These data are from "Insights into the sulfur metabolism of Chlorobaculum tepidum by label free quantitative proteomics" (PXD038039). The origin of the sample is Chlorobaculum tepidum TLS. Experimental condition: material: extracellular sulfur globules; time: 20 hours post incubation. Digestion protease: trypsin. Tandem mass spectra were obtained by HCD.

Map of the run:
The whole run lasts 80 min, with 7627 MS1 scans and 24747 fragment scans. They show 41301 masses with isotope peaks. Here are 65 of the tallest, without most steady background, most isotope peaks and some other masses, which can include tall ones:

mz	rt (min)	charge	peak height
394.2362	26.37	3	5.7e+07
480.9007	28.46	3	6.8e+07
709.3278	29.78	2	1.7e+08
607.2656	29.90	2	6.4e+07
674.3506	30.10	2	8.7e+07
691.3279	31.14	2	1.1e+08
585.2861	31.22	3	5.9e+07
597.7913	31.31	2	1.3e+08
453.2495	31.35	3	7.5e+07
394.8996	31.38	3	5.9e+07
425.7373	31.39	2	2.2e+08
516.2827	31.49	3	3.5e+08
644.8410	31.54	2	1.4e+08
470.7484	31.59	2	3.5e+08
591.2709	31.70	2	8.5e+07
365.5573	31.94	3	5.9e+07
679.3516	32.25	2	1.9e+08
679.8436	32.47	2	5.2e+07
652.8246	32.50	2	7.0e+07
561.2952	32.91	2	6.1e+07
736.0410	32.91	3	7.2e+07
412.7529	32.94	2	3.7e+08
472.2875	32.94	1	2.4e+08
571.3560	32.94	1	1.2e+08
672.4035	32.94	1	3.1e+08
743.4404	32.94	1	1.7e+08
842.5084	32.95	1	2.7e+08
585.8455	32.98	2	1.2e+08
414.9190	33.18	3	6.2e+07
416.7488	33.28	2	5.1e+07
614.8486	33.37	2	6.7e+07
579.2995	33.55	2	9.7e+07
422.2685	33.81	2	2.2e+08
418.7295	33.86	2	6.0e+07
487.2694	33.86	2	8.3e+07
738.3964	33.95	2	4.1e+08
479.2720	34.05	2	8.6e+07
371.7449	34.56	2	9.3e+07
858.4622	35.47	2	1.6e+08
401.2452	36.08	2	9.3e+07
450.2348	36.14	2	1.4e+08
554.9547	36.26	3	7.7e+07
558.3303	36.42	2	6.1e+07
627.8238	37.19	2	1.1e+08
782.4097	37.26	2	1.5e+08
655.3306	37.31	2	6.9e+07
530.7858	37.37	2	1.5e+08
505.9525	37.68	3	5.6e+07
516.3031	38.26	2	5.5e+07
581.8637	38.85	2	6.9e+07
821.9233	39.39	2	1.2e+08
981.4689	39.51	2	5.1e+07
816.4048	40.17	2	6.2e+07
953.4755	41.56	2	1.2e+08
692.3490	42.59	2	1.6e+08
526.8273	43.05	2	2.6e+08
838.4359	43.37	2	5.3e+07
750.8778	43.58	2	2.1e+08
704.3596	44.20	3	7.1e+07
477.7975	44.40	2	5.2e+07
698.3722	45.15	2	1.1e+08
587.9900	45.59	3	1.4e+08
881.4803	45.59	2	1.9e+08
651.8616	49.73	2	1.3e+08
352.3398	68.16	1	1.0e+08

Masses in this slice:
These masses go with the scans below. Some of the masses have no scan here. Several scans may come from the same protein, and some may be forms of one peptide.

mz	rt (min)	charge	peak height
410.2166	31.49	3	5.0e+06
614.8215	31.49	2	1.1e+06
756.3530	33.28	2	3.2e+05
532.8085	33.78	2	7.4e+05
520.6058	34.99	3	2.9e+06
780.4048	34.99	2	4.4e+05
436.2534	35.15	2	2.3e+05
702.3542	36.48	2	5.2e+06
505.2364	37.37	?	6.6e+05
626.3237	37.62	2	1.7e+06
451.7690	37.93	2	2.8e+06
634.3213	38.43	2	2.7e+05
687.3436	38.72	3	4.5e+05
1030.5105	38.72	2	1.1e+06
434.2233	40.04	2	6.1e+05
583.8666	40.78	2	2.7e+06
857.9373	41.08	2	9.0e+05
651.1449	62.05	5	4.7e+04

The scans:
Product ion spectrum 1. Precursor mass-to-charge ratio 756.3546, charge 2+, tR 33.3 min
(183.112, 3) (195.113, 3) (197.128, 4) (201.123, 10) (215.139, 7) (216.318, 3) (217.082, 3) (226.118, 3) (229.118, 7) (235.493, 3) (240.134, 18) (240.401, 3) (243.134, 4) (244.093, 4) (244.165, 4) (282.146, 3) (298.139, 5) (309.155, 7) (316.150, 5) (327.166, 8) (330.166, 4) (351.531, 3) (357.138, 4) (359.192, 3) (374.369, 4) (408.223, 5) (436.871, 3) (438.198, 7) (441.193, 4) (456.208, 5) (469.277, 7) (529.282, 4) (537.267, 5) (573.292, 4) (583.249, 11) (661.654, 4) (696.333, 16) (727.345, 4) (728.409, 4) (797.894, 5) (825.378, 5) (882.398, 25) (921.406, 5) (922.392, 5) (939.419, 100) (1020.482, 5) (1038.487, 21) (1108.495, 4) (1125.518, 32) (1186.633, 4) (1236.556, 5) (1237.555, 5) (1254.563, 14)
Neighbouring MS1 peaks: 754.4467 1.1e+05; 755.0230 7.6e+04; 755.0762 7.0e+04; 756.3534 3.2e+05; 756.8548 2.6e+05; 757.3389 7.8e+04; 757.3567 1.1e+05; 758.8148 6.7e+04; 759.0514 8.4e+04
Explained peaks: {"183.112": "TV-H2O internal", "201.123": "TV internal", "215.139": "EL-CO internal", "217.082": "ES internal", "229.118": "VE internal", "240.134": "b(3)-H2O", "243.134": "EL internal", "244.093": "GGE internal", "298.139": "VES-H2O internal", "316.150": "VES internal", "330.166": "TVE internal", "456.208": "b(5)-H2O", "573.292": "b(6)", "583.249": "y(5)", "696.333": "y(6)", "825.378": "y(7)", "882.398": "y(8)", "921.406": "y(9)-H2O", "922.392": "y(9)-NH3", "939.419": "y(9)", "1020.482": "y(10)-H2O", "1038.487": "y(10)", "1108.495": "y(11)-NH3", "1125.518": "y(11)", "1236.556": "y(12)-H2O", "1237.555": "y(12)-H2O M+1", "1254.563": "y(12)"}
Match: GTVESVGGELSM[+31.9898]TGR
How sure: 85%
Other contenders: -

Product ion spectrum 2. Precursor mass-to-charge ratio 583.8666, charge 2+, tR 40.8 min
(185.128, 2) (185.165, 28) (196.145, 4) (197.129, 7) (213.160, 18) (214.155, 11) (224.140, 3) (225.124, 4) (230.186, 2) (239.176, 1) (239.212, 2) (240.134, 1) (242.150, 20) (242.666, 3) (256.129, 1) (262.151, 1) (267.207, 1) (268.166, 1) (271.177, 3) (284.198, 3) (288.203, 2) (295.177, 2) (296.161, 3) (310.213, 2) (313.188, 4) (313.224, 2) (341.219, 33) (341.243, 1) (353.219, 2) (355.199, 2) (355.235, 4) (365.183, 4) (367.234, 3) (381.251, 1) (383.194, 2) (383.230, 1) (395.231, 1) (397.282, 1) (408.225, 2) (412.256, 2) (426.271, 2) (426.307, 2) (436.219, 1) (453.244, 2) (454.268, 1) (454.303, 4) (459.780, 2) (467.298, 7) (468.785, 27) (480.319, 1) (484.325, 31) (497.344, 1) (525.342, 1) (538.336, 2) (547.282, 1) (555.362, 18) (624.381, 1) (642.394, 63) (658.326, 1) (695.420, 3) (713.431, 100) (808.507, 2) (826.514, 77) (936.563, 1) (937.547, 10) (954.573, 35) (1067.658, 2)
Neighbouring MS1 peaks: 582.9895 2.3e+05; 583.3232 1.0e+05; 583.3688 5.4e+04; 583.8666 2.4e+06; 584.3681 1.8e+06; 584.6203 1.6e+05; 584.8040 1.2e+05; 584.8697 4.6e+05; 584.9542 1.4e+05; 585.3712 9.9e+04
Explained peaks: {"185.128": "LA internal", "185.165": "a(2)", "197.129": "PV internal", "213.160": "b(2)", "214.155": "LQ-CO internal", "242.150": "LQ internal", "256.129": "SAP internal", "268.166": "APV internal", "271.177": "y(2)-NH3", "288.203": "y(2)", "310.213": "PVI internal", "313.188": "y(6)-NH3++", "313.224": "a(3)", "341.219": "b(3)", "355.199": "SAPV internal", "355.235": "LQL internal", "381.251": "APVI internal", "426.271": "LQLA internal", "426.307": "a(4)", "454.303": "b(4)", "467.298": "y(4)-NH3", "468.785": "y(9)-H2O++", "484.325": "y(4)", "497.344": "a(5)", "525.342": "b(5)", "538.336": "y(5)-NH3", "555.362": "y(5)", "624.381": "y(6)-H2O", "642.394": "y(6)", "695.420": "y(7)-H2O", "713.431": "y(7)", "808.507": "y(8)-H2O", "826.514": "y(8)", "936.563": "y(9)-H2O", "937.547": "y(9)-NH3", "954.573": "y(9)", "1067.658": "y(10)"}
Match: VLQLASAPVIR
How sure: 99%
Other contenders: -

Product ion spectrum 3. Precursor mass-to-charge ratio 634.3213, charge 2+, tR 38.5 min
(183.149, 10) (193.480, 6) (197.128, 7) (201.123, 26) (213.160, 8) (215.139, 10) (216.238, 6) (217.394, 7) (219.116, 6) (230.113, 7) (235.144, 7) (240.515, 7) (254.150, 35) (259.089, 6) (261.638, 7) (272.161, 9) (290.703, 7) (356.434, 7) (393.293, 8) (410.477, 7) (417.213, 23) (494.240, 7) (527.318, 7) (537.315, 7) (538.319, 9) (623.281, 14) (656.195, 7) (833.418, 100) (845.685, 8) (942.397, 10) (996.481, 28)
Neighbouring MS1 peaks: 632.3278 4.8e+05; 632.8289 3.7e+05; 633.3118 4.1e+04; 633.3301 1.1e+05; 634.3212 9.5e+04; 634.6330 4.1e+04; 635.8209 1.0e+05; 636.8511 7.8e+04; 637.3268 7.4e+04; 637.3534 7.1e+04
Explained peaks: {"197.128": "TI-H2O internal", "215.139": "TI internal", "254.150": "b(3)-H2O", "272.161": "b(3)", "417.213": "y(7)++", "494.240": "y(4)", "623.281": "y(5)", "833.418": "y(7)", "996.481": "y(8)"}
Match: GTIYPIEVGM[+31.9898]R
How sure: 40%
Other contenders: -

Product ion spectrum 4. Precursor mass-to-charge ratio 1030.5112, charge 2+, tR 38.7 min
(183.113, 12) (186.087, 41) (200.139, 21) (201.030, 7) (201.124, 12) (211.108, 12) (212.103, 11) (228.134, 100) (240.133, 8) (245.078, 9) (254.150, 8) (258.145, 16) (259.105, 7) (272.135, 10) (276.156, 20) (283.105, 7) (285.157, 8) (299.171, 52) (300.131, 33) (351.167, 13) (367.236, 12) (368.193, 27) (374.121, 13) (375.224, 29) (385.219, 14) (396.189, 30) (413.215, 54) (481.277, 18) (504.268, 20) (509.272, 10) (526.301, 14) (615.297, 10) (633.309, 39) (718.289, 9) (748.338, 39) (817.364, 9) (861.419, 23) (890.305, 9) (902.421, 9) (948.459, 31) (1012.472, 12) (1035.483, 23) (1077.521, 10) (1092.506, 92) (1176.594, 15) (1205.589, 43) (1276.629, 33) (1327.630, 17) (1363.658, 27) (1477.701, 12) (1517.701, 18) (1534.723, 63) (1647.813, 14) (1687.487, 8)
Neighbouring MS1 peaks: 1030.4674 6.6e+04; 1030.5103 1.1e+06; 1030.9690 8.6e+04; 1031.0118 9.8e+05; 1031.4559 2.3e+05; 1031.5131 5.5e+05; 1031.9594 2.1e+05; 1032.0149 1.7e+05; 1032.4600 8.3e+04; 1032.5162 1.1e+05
Explained peaks: {"183.113": "SI-H2O internal", "186.087": "NA internal", "200.139": "a(2)", "201.124": "SI internal", "211.108": "b(2)-NH3", "228.134": "b(2)", "245.078": "DE internal", "258.145": "y(2)-H2O", "259.105": "GNS internal", "276.156": "y(2)", "285.157": "NIG internal", "299.171": "b(3)", "300.131": "NAN internal", "374.121": "DEE internal", "375.224": "y(3)", "385.219": "a(4)", "396.189": "b(4)-NH3", "413.215": "b(4)", "504.268": "y(4)", "509.272": "b(5)-NH3", "526.301": "b(5)", "615.297": "y(5)-H2O", "633.309": "y(5)", "748.338": "y(6)", "861.419": "y(7)", "948.459": "y(8)", "1035.483": "y(9)", "1092.506": "y(10)", "1205.589": "y(11)", "1276.629": "y(12)", "1363.658": "y(13)", "1477.701": "y(14)", "1517.701": "y(15)-NH3", "1534.723": "y(15)", "1647.813": "y(16)"}
Match: INANIGNSALGSSIDEEVEK
How sure: 99%
Other contenders: -

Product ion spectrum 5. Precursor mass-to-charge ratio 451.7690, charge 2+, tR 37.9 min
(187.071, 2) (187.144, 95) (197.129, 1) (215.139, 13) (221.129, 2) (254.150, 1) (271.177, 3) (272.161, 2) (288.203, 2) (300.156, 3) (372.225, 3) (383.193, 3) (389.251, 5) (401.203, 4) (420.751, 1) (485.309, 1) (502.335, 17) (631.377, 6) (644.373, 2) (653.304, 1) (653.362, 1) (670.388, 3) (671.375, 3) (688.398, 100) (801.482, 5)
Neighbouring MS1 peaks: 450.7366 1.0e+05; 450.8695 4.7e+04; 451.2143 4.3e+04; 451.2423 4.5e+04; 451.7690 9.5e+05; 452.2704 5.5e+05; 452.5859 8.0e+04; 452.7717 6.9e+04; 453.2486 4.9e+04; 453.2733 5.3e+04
Explained peaks: {"187.071": "GE internal", "187.144": "a(2)", "197.129": "b(2)-H2O", "215.139": "b(2)", "254.150": "b(3)-H2O", "271.177": "y(2)-NH3", "272.161": "b(3)", "288.203": "y(2)", "300.156": "LGE internal", "372.225": "y(3)-NH3", "383.193": "b(4)-H2O", "389.251": "y(3)", "401.203": "b(4)", "485.309": "y(4)-NH3", "502.335": "y(4)", "631.377": "y(5)", "670.388": "y(6)-H2O", "671.375": "y(6)-NH3", "688.398": "y(6)", "801.482": "y(7)"}
Match: TLGELTLR
How sure: 99%
Other contenders: -

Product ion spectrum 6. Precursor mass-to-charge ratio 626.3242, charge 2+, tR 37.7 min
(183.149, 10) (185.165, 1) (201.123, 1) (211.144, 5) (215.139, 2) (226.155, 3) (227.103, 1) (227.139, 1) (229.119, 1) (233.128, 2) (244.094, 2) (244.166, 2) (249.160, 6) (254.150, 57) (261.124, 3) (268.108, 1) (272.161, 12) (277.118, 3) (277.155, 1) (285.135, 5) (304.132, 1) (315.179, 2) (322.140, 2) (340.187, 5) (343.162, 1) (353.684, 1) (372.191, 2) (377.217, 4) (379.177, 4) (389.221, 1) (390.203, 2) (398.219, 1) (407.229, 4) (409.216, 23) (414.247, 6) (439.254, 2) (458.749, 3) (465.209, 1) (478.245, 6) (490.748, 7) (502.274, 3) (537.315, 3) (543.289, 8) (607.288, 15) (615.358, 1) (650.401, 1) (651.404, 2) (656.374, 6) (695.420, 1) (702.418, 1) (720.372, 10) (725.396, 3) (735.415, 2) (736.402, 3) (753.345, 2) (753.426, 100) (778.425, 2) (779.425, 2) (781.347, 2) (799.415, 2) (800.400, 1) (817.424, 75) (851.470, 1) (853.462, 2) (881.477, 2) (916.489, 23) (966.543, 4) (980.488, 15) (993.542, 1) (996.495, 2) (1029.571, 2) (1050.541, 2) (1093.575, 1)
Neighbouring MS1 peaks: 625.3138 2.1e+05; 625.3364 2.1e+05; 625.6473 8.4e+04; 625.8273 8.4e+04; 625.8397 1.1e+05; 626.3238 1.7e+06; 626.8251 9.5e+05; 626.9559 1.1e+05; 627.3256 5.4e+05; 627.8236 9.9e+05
Explained peaks: {"183.149": "PI-CO internal", "201.123": "EV-CO internal", "211.144": "PI internal", "215.139": "TI internal", "229.119": "EV internal", "233.128": "YP-CO internal", "244.166": "a(3)", "249.160": "IY-CO internal", "254.150": "b(3)-H2O", "261.124": "YP internal", "272.161": "b(3)", "277.155": "IY internal", "304.132": "VGM[+15.9949] internal", "315.179": "y(3)-CH4SO", "340.187": "PIE internal", "377.217": "y(7)-CH4SO++", "379.177": "y(3)", "409.216": "y(7)++", "414.247": "y(4)-CH4SO", "439.254": "PIEV internal", "458.749": "y(8)-CH4SO++", "478.245": "y(4)", "490.748": "y(8)++", "543.289": "y(5)-CH4SO", "607.288": "y(5)", "656.374": "y(6)-CH4SO", "720.372": "y(6)", "753.426": "y(7)-CH4SO", "799.415": "y(7)-H2O", "800.400": "y(7)-NH3", "817.424": "y(7)", "916.489": "y(8)-CH4SO", "980.488": "y(8)", "1029.571": "y(9)-CH4SO", "1093.575": "y(9)"}
Match: GTIYPIEVGM[+15.9949]R
How sure: 99%
Other contenders: -
Another precursor seems to contribute: GYKLENATM[+15.9949]AYLGQAAR (3+), giving y(5) 502.274, y(6) 615.358, y(7) 778.425, y(9) 996.495

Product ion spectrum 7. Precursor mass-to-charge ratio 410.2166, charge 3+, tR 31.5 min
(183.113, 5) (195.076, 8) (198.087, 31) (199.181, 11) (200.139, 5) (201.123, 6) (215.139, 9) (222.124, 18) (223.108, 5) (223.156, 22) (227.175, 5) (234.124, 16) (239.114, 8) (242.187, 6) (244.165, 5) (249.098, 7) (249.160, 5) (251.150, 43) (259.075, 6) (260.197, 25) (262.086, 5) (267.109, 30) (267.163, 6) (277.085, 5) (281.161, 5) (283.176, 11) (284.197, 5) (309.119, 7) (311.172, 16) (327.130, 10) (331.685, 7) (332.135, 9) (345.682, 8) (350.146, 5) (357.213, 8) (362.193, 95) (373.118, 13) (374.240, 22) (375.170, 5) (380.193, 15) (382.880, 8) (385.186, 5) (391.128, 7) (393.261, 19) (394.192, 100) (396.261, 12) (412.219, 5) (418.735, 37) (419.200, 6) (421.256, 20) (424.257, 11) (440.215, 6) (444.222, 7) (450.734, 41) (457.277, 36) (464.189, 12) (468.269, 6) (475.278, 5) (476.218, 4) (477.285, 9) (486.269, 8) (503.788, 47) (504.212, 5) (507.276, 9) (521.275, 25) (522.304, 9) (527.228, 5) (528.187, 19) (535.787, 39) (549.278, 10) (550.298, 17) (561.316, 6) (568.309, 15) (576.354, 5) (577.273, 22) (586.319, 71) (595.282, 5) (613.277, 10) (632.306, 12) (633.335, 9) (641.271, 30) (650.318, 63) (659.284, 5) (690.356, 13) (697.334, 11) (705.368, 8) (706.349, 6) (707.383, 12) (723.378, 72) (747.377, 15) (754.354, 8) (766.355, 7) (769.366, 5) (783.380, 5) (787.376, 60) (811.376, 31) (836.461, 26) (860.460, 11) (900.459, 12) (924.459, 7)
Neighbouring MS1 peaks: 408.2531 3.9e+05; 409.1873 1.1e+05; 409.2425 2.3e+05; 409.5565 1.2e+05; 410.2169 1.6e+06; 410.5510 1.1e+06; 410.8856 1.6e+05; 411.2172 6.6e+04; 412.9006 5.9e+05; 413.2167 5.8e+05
Explained peaks: {"198.087": "b(3)-H2O", "242.187": "y(2)-H2O", "260.197": "y(2)", "281.161": "b(6)-H2O++", "284.197": "GLL internal", "311.172": "b(4)-H2O", "345.682": "b(7)-H2O++", "357.213": "y(3)-NH3", "362.193": "y(6)-CH4SO++", "373.118": "EM[+15.9949]N-H2O internal", "374.240": "y(3)", "375.170": "M[+15.9949]NL internal", "380.193": "LHE internal", "385.186": "y(6)-H2O++", "391.128": "EM[+15.9949]N internal", "394.192": "y(6)++", "418.735": "y(7)-CH4SO++", "419.200": "b(8)-H2O++", "421.256": "GLLH internal", "424.257": "b(5)-H2O", "450.734": "y(7)++", "457.277": "y(4)-CH4SO", "475.278": "y(8)-CH4SO++", "476.218": "b(9)-H2O++", "503.788": "y(9)-CH4SO++", "504.212": "EM[+15.9949]NL internal", "507.276": "y(8)++", "521.275": "y(4)", "527.228": "LHEM[+15.9949] internal", "528.187": "HEM[+15.9949]N internal", "535.787": "y(9)++", "561.316": "b(6)-H2O", "586.319": "y(5)-CH4SO", "632.306": "y(5)-H2O", "650.318": "y(5)", "690.356": "b(7)-H2O", "723.378": "y(6)-CH4SO", "769.366": "y(6)-H2O", "787.376": "y(6)", "836.461": "y(7)-CH4SO", "900.459": "y(7)"}
Match: GTGLLHEM[+15.9949]NLK
How sure: 99%
Other contenders: -

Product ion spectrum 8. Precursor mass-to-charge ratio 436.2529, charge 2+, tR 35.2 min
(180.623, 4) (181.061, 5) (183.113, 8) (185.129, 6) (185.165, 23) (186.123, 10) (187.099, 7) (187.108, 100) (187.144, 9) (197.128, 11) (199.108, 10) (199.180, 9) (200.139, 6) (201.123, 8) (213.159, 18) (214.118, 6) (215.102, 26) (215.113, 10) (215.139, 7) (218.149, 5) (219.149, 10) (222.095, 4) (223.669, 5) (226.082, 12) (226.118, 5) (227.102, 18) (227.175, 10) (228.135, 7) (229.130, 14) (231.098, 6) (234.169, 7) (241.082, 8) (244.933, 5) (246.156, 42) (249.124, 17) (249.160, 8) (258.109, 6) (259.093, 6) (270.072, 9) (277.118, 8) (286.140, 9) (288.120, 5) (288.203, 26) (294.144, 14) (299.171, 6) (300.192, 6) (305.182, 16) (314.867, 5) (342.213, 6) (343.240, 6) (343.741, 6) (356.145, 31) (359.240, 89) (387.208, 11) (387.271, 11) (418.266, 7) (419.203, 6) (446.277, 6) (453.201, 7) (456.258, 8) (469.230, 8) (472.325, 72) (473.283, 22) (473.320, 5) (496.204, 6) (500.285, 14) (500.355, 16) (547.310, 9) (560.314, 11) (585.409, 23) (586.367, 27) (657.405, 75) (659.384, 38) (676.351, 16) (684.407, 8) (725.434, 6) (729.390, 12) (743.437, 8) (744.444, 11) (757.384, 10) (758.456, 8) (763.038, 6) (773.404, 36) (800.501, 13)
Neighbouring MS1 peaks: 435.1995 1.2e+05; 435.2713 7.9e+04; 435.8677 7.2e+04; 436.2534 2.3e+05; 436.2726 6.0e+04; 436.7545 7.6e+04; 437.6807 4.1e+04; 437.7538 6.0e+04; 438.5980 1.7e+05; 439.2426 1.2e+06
Explained peaks: {"187.108": "a(2)", "215.102": "b(2)", "229.130": "y(2)-NH3", "246.156": "y(2)", "286.140": "b(3)", "299.171": "ALN internal", "342.213": "y(3)-NH3", "359.240": "y(3)", "456.258": "y(4)-NH3", "473.283": "y(4)", "586.367": "y(5)", "657.405": "y(6)"}
Match: DVALNIAR
How sure: 98%
Other contenders: -

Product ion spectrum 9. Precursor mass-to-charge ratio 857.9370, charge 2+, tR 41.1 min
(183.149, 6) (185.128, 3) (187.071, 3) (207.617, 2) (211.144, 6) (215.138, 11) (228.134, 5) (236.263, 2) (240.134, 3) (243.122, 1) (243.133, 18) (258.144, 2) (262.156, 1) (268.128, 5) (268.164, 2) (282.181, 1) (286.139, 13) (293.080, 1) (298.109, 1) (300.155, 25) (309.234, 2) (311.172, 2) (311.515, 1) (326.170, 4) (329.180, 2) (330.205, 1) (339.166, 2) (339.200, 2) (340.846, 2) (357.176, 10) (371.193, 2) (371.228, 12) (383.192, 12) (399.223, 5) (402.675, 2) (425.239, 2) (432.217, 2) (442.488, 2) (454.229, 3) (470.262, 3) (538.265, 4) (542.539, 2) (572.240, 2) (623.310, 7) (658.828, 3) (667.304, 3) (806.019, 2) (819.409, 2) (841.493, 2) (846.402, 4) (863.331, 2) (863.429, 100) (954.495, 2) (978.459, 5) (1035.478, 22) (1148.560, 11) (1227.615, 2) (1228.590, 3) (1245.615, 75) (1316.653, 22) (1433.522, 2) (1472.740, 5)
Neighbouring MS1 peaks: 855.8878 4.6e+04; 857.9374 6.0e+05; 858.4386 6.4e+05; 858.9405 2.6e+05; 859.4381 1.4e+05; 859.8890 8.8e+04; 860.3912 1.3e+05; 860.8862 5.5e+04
Explained peaks: {"183.149": "PL-CO internal", "187.071": "EG internal", "211.144": "PL internal", "215.138": "a(2)", "228.134": "GVA internal", "243.133": "b(2)", "268.128": "EGV-H2O internal", "268.164": "VAP internal", "282.181": "APL internal", "286.139": "EGV internal", "293.080": "EM[+31.9898] internal", "300.155": "b(3)", "326.170": "PVE internal", "339.200": "APLG internal", "357.176": "EGVA internal", "371.228": "a(4)", "383.192": "PLGD internal", "399.223": "b(4)", "470.262": "b(5)", "538.265": "y(4)", "623.310": "y(11)++", "658.828": "y(12)++", "667.304": "y(5)", "846.402": "y(7)-NH3", "863.429": "y(7)", "978.459": "y(8)", "1035.478": "y(9)", "1148.560": "y(10)", "1228.590": "y(11)-NH3", "1245.615": "y(11)", "1316.653": "y(12)", "1472.740": "y(14)"}
Match: IEGVAPLGDPVEM[+31.9898]TVR
How sure: 85%
Other contenders: -

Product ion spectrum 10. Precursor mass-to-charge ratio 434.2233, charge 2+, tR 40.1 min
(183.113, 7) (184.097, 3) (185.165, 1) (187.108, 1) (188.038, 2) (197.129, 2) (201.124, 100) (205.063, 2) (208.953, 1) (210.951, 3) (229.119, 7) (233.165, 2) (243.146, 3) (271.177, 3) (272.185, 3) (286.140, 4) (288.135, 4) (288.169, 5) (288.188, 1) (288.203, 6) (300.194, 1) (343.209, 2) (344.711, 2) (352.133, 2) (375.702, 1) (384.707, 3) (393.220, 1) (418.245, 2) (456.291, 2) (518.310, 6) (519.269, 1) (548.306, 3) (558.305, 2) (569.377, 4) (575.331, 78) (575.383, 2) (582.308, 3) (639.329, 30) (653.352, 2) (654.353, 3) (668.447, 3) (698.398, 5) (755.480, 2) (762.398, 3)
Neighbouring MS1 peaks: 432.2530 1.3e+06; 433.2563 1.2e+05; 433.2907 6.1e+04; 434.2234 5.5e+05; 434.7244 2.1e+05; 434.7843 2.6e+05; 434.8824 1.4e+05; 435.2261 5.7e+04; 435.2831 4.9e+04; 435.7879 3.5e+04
Explained peaks: {"201.124": "a(2)", "205.063": "GM[+15.9949] internal", "229.119": "b(2)", "271.177": "y(2)-NH3", "286.140": "b(3)", "288.203": "y(2)", "352.133": "GM[+15.9949]F internal", "418.245": "y(3)-NH3", "518.310": "y(4)-CH4SO", "575.331": "y(5)-CH4SO", "582.308": "y(4)", "639.329": "y(5)"}
Match: DLGM[+15.9949]FIR
How sure: 95%
Other contenders: -
Another precursor seems to contribute: LSVLLPAR (2+), giving b(3) 300.194, y(3) 343.209, y(4) 456.291, y(5) 569.377, y(6) 668.447, y(7) 755.480

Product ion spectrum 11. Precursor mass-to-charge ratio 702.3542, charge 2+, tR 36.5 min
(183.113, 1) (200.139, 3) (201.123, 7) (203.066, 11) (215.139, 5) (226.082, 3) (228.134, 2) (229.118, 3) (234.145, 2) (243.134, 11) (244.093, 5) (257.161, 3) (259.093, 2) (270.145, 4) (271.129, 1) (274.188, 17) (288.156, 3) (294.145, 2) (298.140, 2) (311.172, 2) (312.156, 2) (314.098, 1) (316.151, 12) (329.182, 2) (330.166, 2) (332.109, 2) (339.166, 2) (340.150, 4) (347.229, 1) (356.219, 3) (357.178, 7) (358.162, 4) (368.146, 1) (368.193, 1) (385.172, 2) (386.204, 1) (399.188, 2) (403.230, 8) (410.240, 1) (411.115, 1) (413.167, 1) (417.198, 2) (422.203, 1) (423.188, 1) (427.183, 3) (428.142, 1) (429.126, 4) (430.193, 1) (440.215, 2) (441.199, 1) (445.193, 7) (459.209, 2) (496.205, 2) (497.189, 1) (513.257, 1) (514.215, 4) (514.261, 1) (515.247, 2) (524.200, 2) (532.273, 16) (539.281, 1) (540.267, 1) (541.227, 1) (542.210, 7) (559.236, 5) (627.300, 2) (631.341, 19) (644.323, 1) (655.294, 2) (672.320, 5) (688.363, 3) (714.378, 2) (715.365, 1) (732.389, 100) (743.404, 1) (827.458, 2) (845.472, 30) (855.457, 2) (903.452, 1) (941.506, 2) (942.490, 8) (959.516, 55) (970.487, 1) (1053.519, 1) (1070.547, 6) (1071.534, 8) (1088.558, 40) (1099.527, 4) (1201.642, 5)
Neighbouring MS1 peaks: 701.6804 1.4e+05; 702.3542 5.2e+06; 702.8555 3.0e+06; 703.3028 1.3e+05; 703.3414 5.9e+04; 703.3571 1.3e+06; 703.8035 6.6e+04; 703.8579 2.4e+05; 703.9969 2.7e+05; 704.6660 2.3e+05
Explained peaks: {"183.113": "TV-H2O internal", "200.139": "NI-CO internal", "201.123": "TV internal", "203.066": "b(2)", "215.139": "IT internal", "226.082": "EN-H2O internal", "228.134": "NI internal", "229.118": "DI internal", "243.134": "IE internal", "244.093": "EN internal", "257.161": "y(2)-NH3", "259.093": "EE internal", "274.188": "y(2)", "288.156": "a(3)", "298.140": "b(3)-H2O", "311.172": "NIT-H2O internal", "312.156": "TVE-H2O internal", "316.151": "b(3)", "329.182": "NIT internal", "330.166": "TVE internal", "339.166": "IEN-H2O internal", "340.150": "DIE-H2O internal", "357.178": "IEN internal", "358.162": "DIE internal", "386.204": "y(3)-NH3", "403.230": "y(3)", "417.198": "a(4)", "427.183": "b(4)-H2O", "445.193": "b(4)", "459.209": "TVEE internal", "514.261": "y(4)-H2O", "515.247": "y(4)-NH3", "532.273": "y(4)", "541.227": "b(5)-H2O", "542.210": "b(5)-NH3", "559.236": "b(5)", "631.341": "y(5)", "644.323": "a(6)", "655.294": "b(6)-NH3", "672.320": "b(6)", "714.378": "y(6)-H2O", "715.365": "y(6)-NH3", "732.389": "y(6)", "827.458": "y(7)-H2O", "845.472": "y(7)", "941.506": "y(8)-H2O", "942.490": "y(8)-NH3", "959.516": "y(8)", "1070.547": "y(9)-H2O", "1071.534": "y(9)-NH3", "1088.558": "y(9)", "1201.642": "y(10)"}
Match: SDIENITVEEVR
How sure: 99%
Other contenders: -

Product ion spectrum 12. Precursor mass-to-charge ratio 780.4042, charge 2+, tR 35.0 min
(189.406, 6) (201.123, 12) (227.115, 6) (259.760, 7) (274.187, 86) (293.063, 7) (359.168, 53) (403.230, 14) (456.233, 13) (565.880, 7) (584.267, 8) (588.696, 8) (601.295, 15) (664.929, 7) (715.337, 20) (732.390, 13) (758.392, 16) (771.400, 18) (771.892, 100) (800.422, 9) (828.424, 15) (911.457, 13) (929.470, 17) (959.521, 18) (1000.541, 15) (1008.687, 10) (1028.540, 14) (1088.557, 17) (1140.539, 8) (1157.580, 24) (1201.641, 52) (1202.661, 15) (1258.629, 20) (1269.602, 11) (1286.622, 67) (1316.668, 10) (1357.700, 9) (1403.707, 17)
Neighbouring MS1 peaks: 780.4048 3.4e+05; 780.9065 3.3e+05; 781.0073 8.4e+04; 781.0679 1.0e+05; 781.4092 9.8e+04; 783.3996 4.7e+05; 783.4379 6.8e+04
Compared with scan 11, this peptide measures about 156.10 Da heavier. Shared peaks include scan 11's y(2), y(3), y(6), y(8), y(9) and y(10). Moved by the same mass: scan 11's b(2) to 359.168 (b(3) here), b(4) to 601.295 (b(5) here), b(5) to 715.337 (b(6) here), b(6) to 828.424 (b(7) here).
Explained peaks: {"201.123": "TV internal", "227.115": "b(2)-NH3", "274.187": "y(2)", "359.168": "b(3)", "403.230": "y(3)", "456.233": "b(8)-H2O++", "584.267": "b(5)-NH3", "601.295": "b(5)", "715.337": "b(6)", "732.390": "y(6)", "771.400": "precursor-H2O++", "771.892": "precursor-NH3++", "800.422": "a(7)", "828.424": "b(7)", "911.457": "b(8)-H2O", "929.470": "b(8)", "959.521": "y(8)", "1000.541": "a(9)", "1028.540": "b(9)", "1088.557": "y(9)", "1157.580": "b(10)", "1201.641": "y(10)", "1258.629": "a(11)", "1269.602": "b(11)-NH3", "1286.622": "b(11)", "1316.668": "y(11)", "1403.707": "y(12)"}
Match: RSDIENITVEEVR
How sure: 99%
Other contenders: -

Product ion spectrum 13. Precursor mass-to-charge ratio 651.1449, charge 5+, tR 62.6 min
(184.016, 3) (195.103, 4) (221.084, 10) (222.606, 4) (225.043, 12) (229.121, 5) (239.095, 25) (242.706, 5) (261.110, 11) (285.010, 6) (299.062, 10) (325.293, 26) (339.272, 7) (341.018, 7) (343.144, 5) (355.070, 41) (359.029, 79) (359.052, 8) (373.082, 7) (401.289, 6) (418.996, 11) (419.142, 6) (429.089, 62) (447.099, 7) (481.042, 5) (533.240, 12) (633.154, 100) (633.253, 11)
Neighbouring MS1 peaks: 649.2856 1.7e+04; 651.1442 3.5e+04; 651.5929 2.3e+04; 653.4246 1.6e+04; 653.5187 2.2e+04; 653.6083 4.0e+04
Explained peaks: -
Match: unidentified

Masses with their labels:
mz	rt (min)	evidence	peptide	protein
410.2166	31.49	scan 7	GTGLLHEM[+15.9949]NLK	rpsP
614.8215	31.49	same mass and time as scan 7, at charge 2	GTGLLHEM[+15.9949]NLK	rpsP
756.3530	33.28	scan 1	GTVESVGGELSM[+31.9898]TGR	thiC
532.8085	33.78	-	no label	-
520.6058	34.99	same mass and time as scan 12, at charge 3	RSDIENITVEEVR	feoA-1
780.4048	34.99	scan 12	RSDIENITVEEVR	feoA-1
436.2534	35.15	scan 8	DVALNIAR	amiB
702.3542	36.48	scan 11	SDIENITVEEVR	feoA-1
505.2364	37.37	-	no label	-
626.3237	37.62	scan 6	GTIYPIEVGM[+15.9949]R	thiC
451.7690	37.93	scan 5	TLGELTLR	thiC
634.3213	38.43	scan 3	GTIYPIEVGM[+31.9898]R (only a guess)	thiC, if the peptide is right
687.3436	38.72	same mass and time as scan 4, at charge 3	INANIGNSALGSSIDEEVEK	thiC
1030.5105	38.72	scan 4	INANIGNSALGSSIDEEVEK	thiC
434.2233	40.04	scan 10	DLGM[+15.9949]FIR	amiB
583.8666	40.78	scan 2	VLQLASAPVIR	amiB
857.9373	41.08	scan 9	IEGVAPLGDPVEM[+31.9898]TVR	feoA-1
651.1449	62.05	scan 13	no label	-

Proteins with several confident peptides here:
- Scans 1, 4, 5 and 6: 4 peptides of Phosphomethylpyrimidine synthase (thiC, Q8KCH9). These scans cover residues 25-35, 87-101, 188-207 and 367-374 of its 556 residues. Scan 3 may belong here too.
- Scans 2, 8 and 10: 3 peptides of N-acetylmuramoyl-L-alanine amidase (amiB, Q8KGB4). These scans cover residues 84-94 and 337-351 of its 549 residues.
- Scans 9, 11 and 12: 3 peptides of Ferrous iron transport protein A (feoA-1, Q8KBP2). These scans cover residues 40-55 and 63-75 of its 75 residues.